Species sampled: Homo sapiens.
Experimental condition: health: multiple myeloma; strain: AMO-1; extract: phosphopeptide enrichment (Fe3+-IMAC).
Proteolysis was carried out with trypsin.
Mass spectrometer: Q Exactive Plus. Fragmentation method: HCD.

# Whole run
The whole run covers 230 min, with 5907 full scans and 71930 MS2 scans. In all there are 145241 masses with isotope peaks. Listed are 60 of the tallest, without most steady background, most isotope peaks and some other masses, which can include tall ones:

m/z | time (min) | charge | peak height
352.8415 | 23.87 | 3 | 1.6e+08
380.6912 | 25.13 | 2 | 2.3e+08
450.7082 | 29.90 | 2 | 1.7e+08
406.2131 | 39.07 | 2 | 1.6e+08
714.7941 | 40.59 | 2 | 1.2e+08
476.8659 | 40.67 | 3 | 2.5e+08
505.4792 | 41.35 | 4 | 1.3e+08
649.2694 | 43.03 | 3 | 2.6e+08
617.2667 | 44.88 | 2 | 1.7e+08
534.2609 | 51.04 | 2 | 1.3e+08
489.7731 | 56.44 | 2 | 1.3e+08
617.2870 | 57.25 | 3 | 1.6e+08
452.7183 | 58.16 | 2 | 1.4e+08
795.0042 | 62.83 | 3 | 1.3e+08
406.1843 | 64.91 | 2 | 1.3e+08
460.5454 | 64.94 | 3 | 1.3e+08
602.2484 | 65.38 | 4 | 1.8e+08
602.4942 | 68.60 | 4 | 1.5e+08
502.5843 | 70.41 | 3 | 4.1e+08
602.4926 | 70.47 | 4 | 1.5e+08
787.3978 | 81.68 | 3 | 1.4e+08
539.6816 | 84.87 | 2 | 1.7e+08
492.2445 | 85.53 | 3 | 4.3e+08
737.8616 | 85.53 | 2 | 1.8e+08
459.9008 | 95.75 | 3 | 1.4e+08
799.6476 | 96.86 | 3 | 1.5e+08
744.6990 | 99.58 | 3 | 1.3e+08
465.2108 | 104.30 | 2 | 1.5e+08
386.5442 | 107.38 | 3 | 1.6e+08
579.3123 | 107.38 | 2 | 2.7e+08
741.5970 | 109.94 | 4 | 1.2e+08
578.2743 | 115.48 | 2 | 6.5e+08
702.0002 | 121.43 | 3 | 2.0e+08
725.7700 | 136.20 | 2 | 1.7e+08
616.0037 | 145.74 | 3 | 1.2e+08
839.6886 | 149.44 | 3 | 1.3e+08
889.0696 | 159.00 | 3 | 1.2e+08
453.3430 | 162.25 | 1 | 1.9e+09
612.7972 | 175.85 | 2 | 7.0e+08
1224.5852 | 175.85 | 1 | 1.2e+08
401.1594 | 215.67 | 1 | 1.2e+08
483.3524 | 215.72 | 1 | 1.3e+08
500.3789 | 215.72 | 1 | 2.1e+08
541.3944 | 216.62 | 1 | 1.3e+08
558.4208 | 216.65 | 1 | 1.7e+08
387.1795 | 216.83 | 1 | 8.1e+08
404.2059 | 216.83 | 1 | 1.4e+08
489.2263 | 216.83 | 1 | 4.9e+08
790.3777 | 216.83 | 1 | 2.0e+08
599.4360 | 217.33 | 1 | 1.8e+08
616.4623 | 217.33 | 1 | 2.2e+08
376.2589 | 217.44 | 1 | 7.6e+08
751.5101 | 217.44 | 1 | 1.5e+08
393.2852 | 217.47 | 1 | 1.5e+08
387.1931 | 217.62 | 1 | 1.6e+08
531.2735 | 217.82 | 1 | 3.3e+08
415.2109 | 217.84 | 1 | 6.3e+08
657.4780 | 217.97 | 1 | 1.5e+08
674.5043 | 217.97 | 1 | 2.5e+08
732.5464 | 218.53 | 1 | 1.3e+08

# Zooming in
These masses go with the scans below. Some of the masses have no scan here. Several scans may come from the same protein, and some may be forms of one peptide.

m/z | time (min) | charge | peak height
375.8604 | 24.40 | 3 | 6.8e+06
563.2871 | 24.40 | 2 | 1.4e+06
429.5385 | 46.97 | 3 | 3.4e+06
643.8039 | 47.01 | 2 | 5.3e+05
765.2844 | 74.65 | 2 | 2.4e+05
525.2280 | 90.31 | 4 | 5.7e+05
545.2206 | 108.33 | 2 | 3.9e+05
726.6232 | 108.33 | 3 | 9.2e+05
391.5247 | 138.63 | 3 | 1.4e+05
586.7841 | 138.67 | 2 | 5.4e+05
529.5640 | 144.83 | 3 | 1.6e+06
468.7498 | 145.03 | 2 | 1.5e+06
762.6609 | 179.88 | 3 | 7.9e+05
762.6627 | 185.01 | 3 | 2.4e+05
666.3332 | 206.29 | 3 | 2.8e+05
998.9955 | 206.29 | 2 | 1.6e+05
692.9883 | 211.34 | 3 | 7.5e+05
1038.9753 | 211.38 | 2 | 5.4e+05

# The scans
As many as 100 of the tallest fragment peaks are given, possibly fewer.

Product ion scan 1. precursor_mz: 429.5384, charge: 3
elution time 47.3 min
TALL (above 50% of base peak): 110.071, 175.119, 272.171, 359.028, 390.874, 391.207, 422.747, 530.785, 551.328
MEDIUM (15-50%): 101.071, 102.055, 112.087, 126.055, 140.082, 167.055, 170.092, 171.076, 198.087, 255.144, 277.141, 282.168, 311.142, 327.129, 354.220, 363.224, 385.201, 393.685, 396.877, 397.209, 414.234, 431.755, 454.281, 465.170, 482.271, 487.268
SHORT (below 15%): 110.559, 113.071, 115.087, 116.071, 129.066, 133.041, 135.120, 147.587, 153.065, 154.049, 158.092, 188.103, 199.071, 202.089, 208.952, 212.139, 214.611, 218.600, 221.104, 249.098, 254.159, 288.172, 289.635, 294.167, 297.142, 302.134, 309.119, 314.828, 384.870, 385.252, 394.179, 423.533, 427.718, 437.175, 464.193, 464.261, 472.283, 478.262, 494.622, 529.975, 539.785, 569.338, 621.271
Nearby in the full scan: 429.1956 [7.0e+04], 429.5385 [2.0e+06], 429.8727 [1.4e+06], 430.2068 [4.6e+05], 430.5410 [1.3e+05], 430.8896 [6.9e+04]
Peak identities: 175.119 (y(1)), 272.171 (y(2)), 385.252 (y(3)), 314.828 (y(7)^3+), 158.092 (y(1)-17), 254.159 (y(2)-18), 255.144 (y(2)-17), 454.281 (y(4)-98), 551.328 (y(5)-98), 354.220 (y(6)-98^2+), 422.747 (y(7)-98^2+), 487.268 (y(8)-98^2+), 530.785 (y(9)-98^2+), 198.087 (b(2)-18), 199.071 (b(2)-17), 327.129 (b(3)-18), 464.193 (b(4)-18), 465.170 (b(4)-17), 621.271 (b(5)-17), 311.142 (b(5)-17^2+), 101.071 (a(1)), 188.103 (a(2)), 396.877 (precursor-98^3+), 423.533 (precursor-18^3+), 294.167 (internal HR), 102.055 (E immonium), 110.071 (H immonium), 112.087 (R-17 immonium), 397.209 (precursor-98^3+ M+1)
Best hit: QSEHRPS[Phospho]LPR
Estimated probability: 0.90
Other contenders: QS[Phospho]EHRPSLPR [0.05]
Same sequence; the site is what is uncertain.
From: Inositol 1,4,5-triphosphate receptor associated 2 (IRAG2, Q12912)

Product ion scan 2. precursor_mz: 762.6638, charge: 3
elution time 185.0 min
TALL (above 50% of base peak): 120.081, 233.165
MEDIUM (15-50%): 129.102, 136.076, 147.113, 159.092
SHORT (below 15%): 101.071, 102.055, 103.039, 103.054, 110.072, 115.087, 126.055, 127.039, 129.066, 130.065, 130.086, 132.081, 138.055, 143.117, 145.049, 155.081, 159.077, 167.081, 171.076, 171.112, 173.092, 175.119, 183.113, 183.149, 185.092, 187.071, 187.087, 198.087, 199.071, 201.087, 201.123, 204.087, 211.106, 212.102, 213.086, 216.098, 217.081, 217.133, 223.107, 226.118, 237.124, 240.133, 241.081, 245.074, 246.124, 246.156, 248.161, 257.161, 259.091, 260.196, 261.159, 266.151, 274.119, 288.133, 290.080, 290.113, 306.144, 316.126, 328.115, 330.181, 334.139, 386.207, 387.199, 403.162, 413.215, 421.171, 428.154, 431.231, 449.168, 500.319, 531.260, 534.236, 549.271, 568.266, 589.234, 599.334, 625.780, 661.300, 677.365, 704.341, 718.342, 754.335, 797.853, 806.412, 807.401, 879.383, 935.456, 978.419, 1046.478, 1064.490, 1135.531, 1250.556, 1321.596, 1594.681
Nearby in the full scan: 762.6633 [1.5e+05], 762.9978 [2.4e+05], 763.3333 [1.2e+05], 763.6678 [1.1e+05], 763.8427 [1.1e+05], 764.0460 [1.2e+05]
Peak identities: 147.113 (y(1)), 260.196 (y(2)), 549.271 (y(4)), 677.365 (y(5)), 806.412 (y(6)), 935.456 (y(7)), 1064.490 (y(8)), 1135.531 (y(9)), 568.266 (y(9)^2+), 1250.556 (y(10)), 625.780 (y(10)^2+), 1321.596 (y(11)), 661.300 (y(11)^2+), 754.335 (y(12)^2+), 1594.681 (y(13)), 797.853 (y(13)^2+), 879.383 (y(14)^2+), 261.159 (b(2)), 428.154 (b(3)), 129.102 (y(1)-18), 130.086 (y(1)-17), 531.260 (y(4)-18), 1046.478 (y(8)-18), 330.181 (b(3)-98), 431.231 (b(4)-98), 233.165 (a(2)), 159.077 (internal AD-28), 173.092 (internal AE-28), 187.071 (internal AD), 201.087 (internal AE), 241.081 (internal EE-18), 246.124 (internal SW-28), 259.091 (internal EE), 274.119 (internal SW), 290.080 (internal C[Carbamidomethyl]E), 403.162 (internal C[Carbamidomethyl]EL), 102.055 (E immonium), 120.081 (F immonium), 136.076 (Y immonium), 159.092 (W immonium)
Best hit: FIS[Phospho]TYSWADAEEEKC[Carbamidomethyl]ELK
Estimated probability: 0.90
Other contenders: FIST[Phospho]YSWADAEEEKC[Carbamidomethyl]ELK [0.05]
Same sequence; the site is what is uncertain.
From: Inositol 1,4,5-triphosphate receptor associated 2 (IRAG2, Q12912)

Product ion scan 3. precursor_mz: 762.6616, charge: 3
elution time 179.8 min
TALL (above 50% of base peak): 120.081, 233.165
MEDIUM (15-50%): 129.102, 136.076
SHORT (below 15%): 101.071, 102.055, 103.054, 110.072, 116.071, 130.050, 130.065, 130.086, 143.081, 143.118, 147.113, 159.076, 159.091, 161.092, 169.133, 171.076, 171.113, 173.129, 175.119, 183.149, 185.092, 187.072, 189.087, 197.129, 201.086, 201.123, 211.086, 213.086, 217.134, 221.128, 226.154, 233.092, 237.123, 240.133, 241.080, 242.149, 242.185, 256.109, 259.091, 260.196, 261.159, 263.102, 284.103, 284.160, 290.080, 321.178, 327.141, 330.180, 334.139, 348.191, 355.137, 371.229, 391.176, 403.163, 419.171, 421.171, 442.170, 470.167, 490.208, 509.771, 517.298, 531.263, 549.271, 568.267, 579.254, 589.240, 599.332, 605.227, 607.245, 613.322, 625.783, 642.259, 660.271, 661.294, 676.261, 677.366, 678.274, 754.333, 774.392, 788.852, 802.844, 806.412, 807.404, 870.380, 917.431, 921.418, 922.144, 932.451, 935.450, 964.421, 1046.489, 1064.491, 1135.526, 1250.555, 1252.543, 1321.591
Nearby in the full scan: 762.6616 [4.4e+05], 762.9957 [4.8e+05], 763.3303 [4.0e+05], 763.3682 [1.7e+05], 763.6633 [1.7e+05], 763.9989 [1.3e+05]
Same precursor as scan 2, but 5 min earlier. A modification may sit on another residue here, which would move the fragments between the two sites. The peaks in common include that scan's y(8), y(9), y(9)^2+, y(10), y(10)^2+, y(11), y(11)^2+ and y(12)^2+.
Peak identities: 147.113 (y(1)), 260.196 (y(2)), 549.271 (y(4)), 677.366 (y(5)), 806.412 (y(6)), 935.450 (y(7)), 1064.491 (y(8)), 1135.526 (y(9)), 568.267 (y(9)^2+), 1250.555 (y(10)), 625.783 (y(10)^2+), 1321.591 (y(11)), 661.294 (y(11)^2+), 754.333 (y(12)^2+), 261.159 (b(2)), 348.191 (b(3)), 129.102 (y(1)-18), 130.086 (y(1)-17), 242.185 (y(2)-18), 371.229 (y(3)-18), 531.263 (y(4)-18), 917.431 (y(7)-18), 1046.489 (y(8)-18), 788.852 (y(13)-98^2+), 870.380 (y(14)-98^2+), 964.421 (y(16)-98^2+), 330.180 (b(3)-18), 233.165 (a(2)), 159.076 (internal AD-28), 161.092 (internal ST-28), 171.076 (internal ST-18), 173.129 (internal IS-28), 187.072 (internal AD), 189.087 (internal ST), 201.086 (internal AE), 201.123 (internal IS), 241.080 (internal EE-18), 259.091 (internal EE), 290.080 (internal C[Carbamidomethyl]E), 403.163 (internal C[Carbamidomethyl]EL), 102.055 (E immonium), 120.081 (F immonium), 136.076 (Y immonium), 159.091 (W immonium)
Best hit: FISTYS[Phospho]WADAEEEKC[Carbamidomethyl]ELK
Estimated probability: 0.98
Other contenders: none close
From: Inositol 1,4,5-triphosphate receptor associated 2 (IRAG2, Q12912)

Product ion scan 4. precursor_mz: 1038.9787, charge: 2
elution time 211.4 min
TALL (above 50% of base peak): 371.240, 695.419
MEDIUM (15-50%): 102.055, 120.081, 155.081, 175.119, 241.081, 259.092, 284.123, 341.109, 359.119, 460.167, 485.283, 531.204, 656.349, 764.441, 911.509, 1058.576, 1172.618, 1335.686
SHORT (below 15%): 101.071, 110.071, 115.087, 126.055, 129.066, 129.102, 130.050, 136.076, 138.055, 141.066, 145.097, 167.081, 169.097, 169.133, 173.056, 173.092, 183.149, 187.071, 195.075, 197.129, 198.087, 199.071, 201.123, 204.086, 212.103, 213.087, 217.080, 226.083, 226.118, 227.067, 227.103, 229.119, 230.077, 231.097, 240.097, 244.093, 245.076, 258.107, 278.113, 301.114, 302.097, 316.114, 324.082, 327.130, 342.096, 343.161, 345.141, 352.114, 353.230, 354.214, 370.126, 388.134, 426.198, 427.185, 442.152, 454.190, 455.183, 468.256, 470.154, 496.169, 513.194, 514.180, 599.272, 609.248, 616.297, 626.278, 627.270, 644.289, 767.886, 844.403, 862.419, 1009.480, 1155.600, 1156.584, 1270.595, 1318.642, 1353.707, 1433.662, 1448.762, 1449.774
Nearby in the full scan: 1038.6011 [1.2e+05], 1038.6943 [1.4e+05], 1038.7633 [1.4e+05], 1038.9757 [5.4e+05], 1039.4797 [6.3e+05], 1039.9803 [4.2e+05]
Peak identities: 175.119 (y(1)), 371.240 (y(3)), 485.283 (y(4)), 695.419 (y(6)), 862.419 (y(7)), 1009.480 (y(8)), 1270.595 (y(10)), 1433.662 (y(11)), 173.092 (b(2)), 531.204 (b(5)), 644.289 (b(6)), 353.230 (y(3)-18), 354.214 (y(3)-17), 468.256 (y(4)-17), 764.441 (y(7)-98), 844.403 (y(7)-18), 911.509 (y(8)-98), 1058.576 (y(9)-98), 1172.618 (y(10)-98), 1335.686 (y(11)-98), 1448.762 (y(12)-98), 155.081 (b(2)-18), 284.123 (b(3)-18), 513.194 (b(5)-18), 514.180 (b(5)-17), 626.278 (b(6)-18), 145.097 (a(2)), 616.297 (a(6)), 169.133 (internal PV-28), 197.129 (internal PV), 201.123 (internal DI-28), 212.103 (internal NP), 213.087 (internal TE-18), 226.083 (internal EN-18), 229.119 (internal DI), 230.077 (internal ND), 231.097 (internal TE), 244.093 (internal EN), 278.113 (internal YN), 327.130 (internal TEN-18), 341.109 (internal END-18), 343.161 (internal NDI), 345.141 (internal TEN), 359.119 (internal END), 460.167 (internal TEND), 102.055 (E immonium), 120.081 (F immonium), 136.076 (Y immonium), 1449.774 (y(12)-98 M+1)
Best hit: ATENDIYNFFS[Phospho]PLNPVR
Estimated probability: 0.99
Other contenders: none close
From: Heterogeneous nuclear ribonucleoprotein H (HNRNPH1, P31943) (or a close relative)

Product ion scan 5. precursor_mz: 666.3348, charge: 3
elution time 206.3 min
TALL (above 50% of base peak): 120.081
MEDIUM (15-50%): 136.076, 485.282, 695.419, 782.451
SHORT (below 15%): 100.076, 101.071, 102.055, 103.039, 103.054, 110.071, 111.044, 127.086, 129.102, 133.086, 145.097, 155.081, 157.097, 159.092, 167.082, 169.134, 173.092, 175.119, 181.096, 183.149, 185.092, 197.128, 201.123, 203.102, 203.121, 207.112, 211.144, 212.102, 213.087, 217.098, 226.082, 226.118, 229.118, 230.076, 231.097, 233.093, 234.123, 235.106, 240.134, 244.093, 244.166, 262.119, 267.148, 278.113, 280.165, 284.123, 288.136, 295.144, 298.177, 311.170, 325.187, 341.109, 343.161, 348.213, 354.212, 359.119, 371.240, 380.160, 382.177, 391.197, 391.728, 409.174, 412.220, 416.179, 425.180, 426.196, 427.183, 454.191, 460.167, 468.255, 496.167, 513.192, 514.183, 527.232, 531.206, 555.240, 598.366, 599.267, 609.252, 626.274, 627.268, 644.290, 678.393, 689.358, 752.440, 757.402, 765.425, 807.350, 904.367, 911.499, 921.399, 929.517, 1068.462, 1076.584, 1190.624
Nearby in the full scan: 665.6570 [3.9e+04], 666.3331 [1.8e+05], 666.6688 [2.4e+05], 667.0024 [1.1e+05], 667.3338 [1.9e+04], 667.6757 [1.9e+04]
Relative to scan 4, the neutral mass is about 79.96 Da lighter. Shared peaks include scan 4's b(2), b(5), b(6), y(1), y(3), y(4) and y(6). Shifted by that mass: scan 4's y(7) to 782.451, y(8) to 929.517, y(10) to 1190.624.
Peak identities: 175.119 (y(1)), 371.240 (y(3)), 485.282 (y(4)), 598.366 (y(5)), 695.419 (y(6)), 348.213 (y(6)^2+), 782.451 (y(7)), 391.728 (y(7)^2+), 929.517 (y(8)), 1076.584 (y(9)), 1190.624 (y(10)), 173.092 (b(2)), 416.179 (b(4)), 531.206 (b(5)), 644.290 (b(6)), 807.350 (b(7)), 921.399 (b(8)), 1068.462 (b(9)), 354.212 (y(3)-17), 468.255 (y(4)-17), 678.393 (y(6)-17), 765.425 (y(7)-17), 155.081 (b(2)-18), 284.123 (b(3)-18), 513.192 (b(5)-18), 626.274 (b(6)-18), 904.367 (b(8)-17), 145.097 (a(2)), 157.097 (internal SP-28), 167.082 (internal SP-18), 169.134 (internal PV-28), 183.149 (internal PL-28), 185.092 (internal SP), 197.128 (internal PV), 201.123 (internal DI-28), 203.102 (internal TE-28), 207.112 (internal FS-28), 211.144 (internal PL), 212.102 (internal NP), 213.087 (internal TE-18), 217.098 (internal FS-18), 226.082 (internal EN-18), 229.118 (internal DI), 230.076 (internal ND), 231.097 (internal TE), 234.123 (internal NF-28), 235.106 (internal FS), 244.093 (internal EN), 262.119 (internal NF), 267.148 (internal FF-28), 278.113 (internal YN), 280.165 (internal SPL-18), 295.144 (internal FF), 298.177 (internal SPL), 311.170 (internal NPV), 325.187 (internal PLN), 341.109 (internal END-18), 343.161 (internal NDI), 359.119 (internal END), 382.177 (internal FFS), 391.197 (internal IYN), 412.220 (internal SPLN), 425.180 (internal YNF), 460.167 (internal TEND), 102.055 (E immonium), 120.081 (F immonium), 136.076 (Y immonium)
Best hit: ATENDIYNFFSPLNPVR
Estimated probability: 0.90
Other contenders: none close
From: Heterogeneous nuclear ribonucleoprotein H (HNRNPH1, P31943) (or a close relative)

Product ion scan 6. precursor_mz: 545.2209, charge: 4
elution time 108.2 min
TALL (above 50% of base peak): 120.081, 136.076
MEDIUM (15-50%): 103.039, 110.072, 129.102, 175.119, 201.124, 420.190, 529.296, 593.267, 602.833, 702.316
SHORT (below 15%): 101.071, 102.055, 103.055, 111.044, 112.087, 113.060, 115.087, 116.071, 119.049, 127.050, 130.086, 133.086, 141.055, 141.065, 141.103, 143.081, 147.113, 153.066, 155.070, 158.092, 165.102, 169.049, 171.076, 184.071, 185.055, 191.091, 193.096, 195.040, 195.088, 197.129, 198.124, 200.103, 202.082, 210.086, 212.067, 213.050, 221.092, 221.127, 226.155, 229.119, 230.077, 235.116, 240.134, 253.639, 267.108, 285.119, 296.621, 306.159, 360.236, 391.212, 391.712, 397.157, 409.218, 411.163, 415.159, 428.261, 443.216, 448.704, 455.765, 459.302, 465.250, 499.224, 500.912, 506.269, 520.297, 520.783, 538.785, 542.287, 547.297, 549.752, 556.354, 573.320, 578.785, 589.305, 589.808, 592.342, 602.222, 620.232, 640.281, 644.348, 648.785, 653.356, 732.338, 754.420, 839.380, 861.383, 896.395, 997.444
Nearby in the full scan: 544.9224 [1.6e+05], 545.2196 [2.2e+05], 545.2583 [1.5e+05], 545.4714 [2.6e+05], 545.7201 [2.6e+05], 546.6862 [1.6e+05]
Peak identities: 175.119 (y(1)), 306.159 (y(2)), 443.216 (y(3)), 542.287 (y(4)), 702.316 (y(5)), 839.380 (y(6)), 420.190 (y(6)^2+), 896.395 (y(7)), 448.704 (y(7)^2+), 997.444 (y(8)), 499.224 (y(8)^2+), 549.752 (y(9)^2+), 593.267 (y(10)^2+), 221.092 (b(2)), 158.092 (y(1)-17), 648.785 (y(11)-17^2+), 620.232 (b(7)-98), 193.096 (a(2)), 195.088 (internal GH), 230.077 (internal GDG), 101.071 (Q immonium), 110.072 (H immonium), 112.087 (R-17 immonium), 120.081 (F immonium), 136.076 (Y immonium)
Best hit: YGDGGS[Phospho]TFQSTTGHC[Carbamidomethyl]VHMR
Estimated probability: 0.65
Other contenders: YGDGGST[Phospho]FQSTTGHC[Carbamidomethyl]VHMR [0.30]
Same sequence; the site is what is uncertain.
From: Heterogeneous nuclear ribonucleoprotein H (HNRNPH1, P31943)

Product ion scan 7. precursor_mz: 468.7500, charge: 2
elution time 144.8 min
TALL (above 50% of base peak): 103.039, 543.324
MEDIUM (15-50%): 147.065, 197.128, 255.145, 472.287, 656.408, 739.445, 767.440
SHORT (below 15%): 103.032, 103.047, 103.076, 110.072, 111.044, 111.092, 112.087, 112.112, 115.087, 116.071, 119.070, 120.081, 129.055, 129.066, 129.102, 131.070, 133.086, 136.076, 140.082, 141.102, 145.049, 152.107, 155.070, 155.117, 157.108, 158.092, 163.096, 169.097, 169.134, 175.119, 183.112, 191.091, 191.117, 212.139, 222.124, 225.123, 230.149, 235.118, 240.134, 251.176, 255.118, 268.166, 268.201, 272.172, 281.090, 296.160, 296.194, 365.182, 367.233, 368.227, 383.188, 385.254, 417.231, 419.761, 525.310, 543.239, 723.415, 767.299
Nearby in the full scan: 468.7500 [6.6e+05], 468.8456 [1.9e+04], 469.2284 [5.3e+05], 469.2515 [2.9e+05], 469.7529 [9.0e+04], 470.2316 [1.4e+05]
Peak identities: 175.119 (y(1)), 272.172 (y(2)), 385.254 (y(3)), 472.287 (y(4)), 543.324 (y(5)), 656.408 (y(6)), 281.090 (b(2)), 157.108 (y(1)-18), 158.092 (y(1)-17), 255.145 (y(2)-17), 368.227 (y(3)-17), 525.310 (y(5)-18), 739.445 (y(7)-98), 183.112 (b(2)-98), 296.194 (b(3)-98), 367.233 (b(4)-98), 419.761 (precursor-98^2+), 112.087 (R-17 immonium)
Best hit: VT[Phospho]IASLPR
Estimated probability: 0.99
Other contenders: none close
From: Inositol 1,4,5-triphosphate receptor associated 2 (IRAG2, Q12912)

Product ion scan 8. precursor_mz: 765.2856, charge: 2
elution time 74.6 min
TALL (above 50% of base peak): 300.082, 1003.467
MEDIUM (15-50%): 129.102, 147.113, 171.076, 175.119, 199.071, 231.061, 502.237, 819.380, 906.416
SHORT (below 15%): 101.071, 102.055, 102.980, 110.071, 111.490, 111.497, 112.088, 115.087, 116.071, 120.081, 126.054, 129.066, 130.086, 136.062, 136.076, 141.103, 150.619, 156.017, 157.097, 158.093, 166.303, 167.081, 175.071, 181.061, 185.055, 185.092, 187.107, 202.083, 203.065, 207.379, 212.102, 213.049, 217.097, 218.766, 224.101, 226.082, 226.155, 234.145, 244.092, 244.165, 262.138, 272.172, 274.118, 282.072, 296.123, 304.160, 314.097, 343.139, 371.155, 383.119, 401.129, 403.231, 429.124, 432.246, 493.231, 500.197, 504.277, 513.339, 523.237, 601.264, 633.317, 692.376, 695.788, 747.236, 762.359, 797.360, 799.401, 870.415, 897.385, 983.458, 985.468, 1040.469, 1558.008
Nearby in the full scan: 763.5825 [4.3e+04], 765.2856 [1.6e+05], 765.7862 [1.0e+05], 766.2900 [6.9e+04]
Peak identities: 175.119 (y(1)), 304.160 (y(2)), 403.231 (y(3)), 504.277 (y(4)), 633.317 (y(5)), 762.359 (y(6)), 819.380 (y(7)), 906.416 (y(8)), 1003.467 (y(9)), 502.237 (y(9)^2+), 231.061 (b(2)), 158.093 (y(1)-17), 985.468 (y(9)-18), 493.231 (y(9)-18^2+), 601.264 (y(11)-98^2+), 213.049 (b(2)-18), 300.082 (b(3)-98), 429.124 (b(4)-98), 203.065 (a(2)), 157.097 (internal PS-28), 167.081 (internal PS-18), 185.092 (internal PS), 371.155 (internal EPSG), 500.197 (internal PSGEE), 102.055 (E immonium), 112.088 (R-17 immonium)
Best hit: DDS[Phospho]EPSGEETVER
Estimated probability: 0.99
Other contenders: none close
From: Inositol 1,4,5-triphosphate receptor associated 2 (IRAG2, Q12912)

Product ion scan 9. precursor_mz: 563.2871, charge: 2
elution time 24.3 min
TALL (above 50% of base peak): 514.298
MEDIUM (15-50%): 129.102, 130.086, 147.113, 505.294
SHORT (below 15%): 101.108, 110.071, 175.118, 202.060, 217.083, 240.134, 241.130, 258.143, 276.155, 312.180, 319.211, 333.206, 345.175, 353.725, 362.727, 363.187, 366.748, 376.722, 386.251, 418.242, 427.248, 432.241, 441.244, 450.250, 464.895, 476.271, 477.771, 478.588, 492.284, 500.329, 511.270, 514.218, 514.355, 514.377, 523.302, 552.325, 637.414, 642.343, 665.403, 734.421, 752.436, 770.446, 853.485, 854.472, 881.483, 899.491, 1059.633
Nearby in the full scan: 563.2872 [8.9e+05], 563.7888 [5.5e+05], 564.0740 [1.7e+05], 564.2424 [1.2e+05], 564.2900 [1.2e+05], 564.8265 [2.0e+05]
Peak identities: 147.113 (y(1)), 276.155 (y(2)), 363.187 (y(3)), 476.271 (y(4)), 386.251 (b(3)), 129.102 (y(1)-18), 130.086 (y(1)-17), 258.143 (y(2)-18), 345.175 (y(3)-18), 642.343 (y(6)-98), 770.446 (y(7)-98), 241.130 (b(2)-17), 552.325 (b(5)-98), 665.403 (b(6)-98), 333.206 (b(6)-98^2+), 752.436 (b(7)-98), 376.722 (b(7)-98^2+), 881.483 (b(8)-98), 441.244 (b(8)-98^2+), 514.298 (precursor-98^2+), 217.083 (internal SE), 101.108 (K immonium)
Best hit: TRKPS[Phospho]LSEK
Estimated probability: 0.99
Other contenders: none close
From: Inositol 1,4,5-triphosphate receptor associated 2 (IRAG2, Q12912)

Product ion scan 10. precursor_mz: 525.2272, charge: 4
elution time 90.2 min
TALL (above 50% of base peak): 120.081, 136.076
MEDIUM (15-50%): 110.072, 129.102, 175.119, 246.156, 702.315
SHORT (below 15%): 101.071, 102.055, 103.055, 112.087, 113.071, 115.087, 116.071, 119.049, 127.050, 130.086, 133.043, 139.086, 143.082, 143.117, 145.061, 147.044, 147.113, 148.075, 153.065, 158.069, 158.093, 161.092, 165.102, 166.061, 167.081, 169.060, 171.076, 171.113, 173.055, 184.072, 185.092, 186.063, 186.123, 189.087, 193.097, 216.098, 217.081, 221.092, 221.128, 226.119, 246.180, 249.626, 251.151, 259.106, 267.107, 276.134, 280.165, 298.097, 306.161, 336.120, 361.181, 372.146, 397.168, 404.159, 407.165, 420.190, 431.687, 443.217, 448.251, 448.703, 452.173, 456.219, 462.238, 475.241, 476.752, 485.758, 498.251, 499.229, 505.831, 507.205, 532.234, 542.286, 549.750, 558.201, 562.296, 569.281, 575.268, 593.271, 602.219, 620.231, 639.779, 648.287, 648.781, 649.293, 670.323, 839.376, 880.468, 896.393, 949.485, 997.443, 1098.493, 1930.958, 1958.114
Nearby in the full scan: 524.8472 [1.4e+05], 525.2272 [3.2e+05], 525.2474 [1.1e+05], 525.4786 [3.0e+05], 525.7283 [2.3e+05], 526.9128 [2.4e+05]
Peak identities: 175.119 (y(1)), 306.161 (y(2)), 443.217 (y(3)), 542.286 (y(4)), 702.315 (y(5)), 839.376 (y(6)), 420.190 (y(6)^2+), 896.393 (y(7)), 448.703 (y(7)^2+), 997.443 (y(8)), 499.229 (y(8)^2+), 1098.493 (y(9)), 549.750 (y(9)^2+), 593.271 (y(10)^2+), 221.092 (b(2)), 336.120 (b(3)), 158.093 (y(1)-17), 648.287 (y(11)-18^2+), 648.781 (y(11)-17^2+), 620.231 (b(7)-18), 193.097 (a(2)), 127.050 (internal GS-18), 145.061 (internal GS), 161.092 (internal ST-28), 171.076 (internal ST-18), 173.055 (internal GD), 189.087 (internal ST), 216.098 (internal QS), 276.134 (internal FQ), 298.097 (internal HC[Carbamidomethyl]), 397.168 (internal HC[Carbamidomethyl]V), 101.071 (Q immonium), 110.072 (H immonium), 112.087 (R-17 immonium), 120.081 (F immonium), 133.043 (C(cam) immonium), 136.076 (Y immonium)
Best hit: YGDGGSTFQSTTGHC[Carbamidomethyl]VHMR
Estimated probability: 0.99
Other contenders: none close
From: Heterogeneous nuclear ribonucleoprotein H (HNRNPH1, P31943)

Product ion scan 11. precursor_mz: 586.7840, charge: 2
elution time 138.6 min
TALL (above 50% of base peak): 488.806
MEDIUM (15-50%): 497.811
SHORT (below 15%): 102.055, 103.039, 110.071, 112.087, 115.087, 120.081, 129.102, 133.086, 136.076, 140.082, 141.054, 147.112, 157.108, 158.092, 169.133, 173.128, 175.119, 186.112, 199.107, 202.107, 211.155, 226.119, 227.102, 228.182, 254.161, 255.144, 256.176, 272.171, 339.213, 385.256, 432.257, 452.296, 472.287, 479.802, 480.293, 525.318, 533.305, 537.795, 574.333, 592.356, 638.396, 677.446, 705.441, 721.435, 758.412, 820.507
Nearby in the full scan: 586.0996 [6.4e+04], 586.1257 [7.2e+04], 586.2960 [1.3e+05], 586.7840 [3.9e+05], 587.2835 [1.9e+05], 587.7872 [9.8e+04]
Relative to scan 7, this peptide measures about 236.07 Da heavier. The peaks in common include that scan's y(1), y(2) and y(3).
Peak identities: 175.119 (y(1)), 272.171 (y(2)), 385.256 (y(3)), 256.176 (b(2)), 157.108 (y(1)-18), 158.092 (y(1)-17), 254.161 (y(2)-18), 255.144 (y(2)-17), 525.318 (y(5)-98), 638.396 (y(6)-98), 339.213 (b(3)-98), 452.296 (b(4)-98), 228.182 (a(2)), 537.795 (precursor-98^2+), 112.087 (R-17 immonium)
Best hit: RVT[Phospho]IAS[Phospho]LPR
Estimated probability: 0.99
Other contenders: none close
From: Inositol 1,4,5-triphosphate receptor associated 2 (IRAG2, Q12912)

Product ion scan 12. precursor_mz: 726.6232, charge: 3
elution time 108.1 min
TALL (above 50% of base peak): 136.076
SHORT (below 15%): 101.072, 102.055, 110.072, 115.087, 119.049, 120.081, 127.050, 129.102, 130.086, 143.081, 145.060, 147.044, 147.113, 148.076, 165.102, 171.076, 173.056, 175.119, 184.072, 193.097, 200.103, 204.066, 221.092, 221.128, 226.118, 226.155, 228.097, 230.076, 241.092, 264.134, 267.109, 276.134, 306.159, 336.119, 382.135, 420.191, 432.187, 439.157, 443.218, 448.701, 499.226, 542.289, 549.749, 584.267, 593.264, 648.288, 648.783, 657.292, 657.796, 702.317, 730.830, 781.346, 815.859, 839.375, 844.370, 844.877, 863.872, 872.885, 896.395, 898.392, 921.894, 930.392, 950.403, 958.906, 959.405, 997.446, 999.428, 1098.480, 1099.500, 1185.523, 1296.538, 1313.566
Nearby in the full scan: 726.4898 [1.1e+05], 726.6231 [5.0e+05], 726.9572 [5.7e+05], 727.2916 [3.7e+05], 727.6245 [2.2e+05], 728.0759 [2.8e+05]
Compared with scan 10, the neutral mass is about 79.97 Da heavier. Shared peaks include that scan's y(6)^2+, y(7), y(7)^2+, y(8), y(8)^2+, y(9), y(9)^2+ and y(10)^2+.
Peak identities: 175.119 (y(1)), 306.159 (y(2)), 443.218 (y(3)), 542.289 (y(4)), 702.317 (y(5)), 839.375 (y(6)), 420.191 (y(6)^2+), 896.395 (y(7)), 448.701 (y(7)^2+), 997.446 (y(8)), 499.226 (y(8)^2+), 1098.480 (y(9)), 549.749 (y(9)^2+), 1185.523 (y(10)), 593.264 (y(10)^2+), 657.292 (y(11)^2+), 730.830 (y(12)^2+), 781.346 (y(13)^2+), 221.092 (b(2)), 336.119 (b(3)), 648.288 (y(11)-18^2+), 648.783 (y(11)-17^2+), 815.859 (y(14)-98^2+), 844.370 (y(15)-98^2+), 872.885 (y(16)-98^2+), 930.392 (y(17)-98^2+), 958.906 (y(18)-98^2+), 193.097 (a(2)), 145.060 (internal GD-28), 173.056 (internal GD), 230.076 (internal GDG), 276.134 (internal FQ), 101.072 (Q immonium), 110.072 (H immonium), 120.081 (F immonium), 136.076 (Y immonium), 657.796 (y(11)^2+ M+1), 844.877 (y(15)-98^2+ M+1), 959.405 (y(18)-98^2+ M+1)
Best hit: YGDGGS[Phospho]TFQSTTGHC[Carbamidomethyl]VHMR
Estimated probability: 0.95
Other contenders: none close
From: Heterogeneous nuclear ribonucleoprotein H (HNRNPH1, P31943)

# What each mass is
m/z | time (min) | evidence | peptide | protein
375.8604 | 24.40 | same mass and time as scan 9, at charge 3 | TRKPS[Phospho]LSEK | IRAG2
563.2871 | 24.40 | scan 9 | TRKPS[Phospho]LSEK | IRAG2
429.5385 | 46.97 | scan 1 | QSEHRPS[Phospho]LPR (site uncertain) | IRAG2
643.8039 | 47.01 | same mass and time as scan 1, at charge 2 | QSEHRPS[Phospho]LPR (site uncertain) | IRAG2
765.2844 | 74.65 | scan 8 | DDS[Phospho]EPSGEETVER | IRAG2
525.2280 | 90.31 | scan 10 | YGDGGSTFQSTTGHC[Carbamidomethyl]VHMR | HNRNPH1
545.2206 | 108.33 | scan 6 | YGDGGS[Phospho]TFQSTTGHC[Carbamidomethyl]VHMR (site uncertain) | HNRNPH1
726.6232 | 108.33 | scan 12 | YGDGGS[Phospho]TFQSTTGHC[Carbamidomethyl]VHMR | HNRNPH1
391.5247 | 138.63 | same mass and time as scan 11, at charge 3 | RVT[Phospho]IAS[Phospho]LPR | IRAG2
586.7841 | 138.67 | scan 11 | RVT[Phospho]IAS[Phospho]LPR | IRAG2
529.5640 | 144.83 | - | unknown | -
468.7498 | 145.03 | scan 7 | VT[Phospho]IASLPR | IRAG2
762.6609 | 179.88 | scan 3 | FISTYS[Phospho]WADAEEEKC[Carbamidomethyl]ELK | IRAG2
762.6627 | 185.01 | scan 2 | FIS[Phospho]TYSWADAEEEKC[Carbamidomethyl]ELK (site uncertain) | IRAG2
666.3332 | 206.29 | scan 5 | ATENDIYNFFSPLNPVR | HNRNPH1 (or a close relative)
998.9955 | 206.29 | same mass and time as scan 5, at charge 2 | ATENDIYNFFSPLNPVR | HNRNPH1 (or a close relative)
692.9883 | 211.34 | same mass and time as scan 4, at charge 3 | ATENDIYNFFS[Phospho]PLNPVR | HNRNPH1 (or a close relative)
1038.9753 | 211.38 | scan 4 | ATENDIYNFFS[Phospho]PLNPVR | HNRNPH1 (or a close relative)

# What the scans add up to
- Scans 1, 2, 3, 7, 8, 9 and 11: 6 peptides of Inositol 1,4,5-triphosphate receptor associated 2 (IRAG2, Q12912). These scans cover residues 373-381, 412-439 and 442-463 of its 555 residues.
- Scans 4, 5, 6, 10 and 12: 2 peptides of Heterogeneous nuclear ribonucleoprotein H (HNRNPH1, P31943). These scans cover residues 276-294 and 300-316 of its 449 residues. 1 of the peptides could also come from a close relative.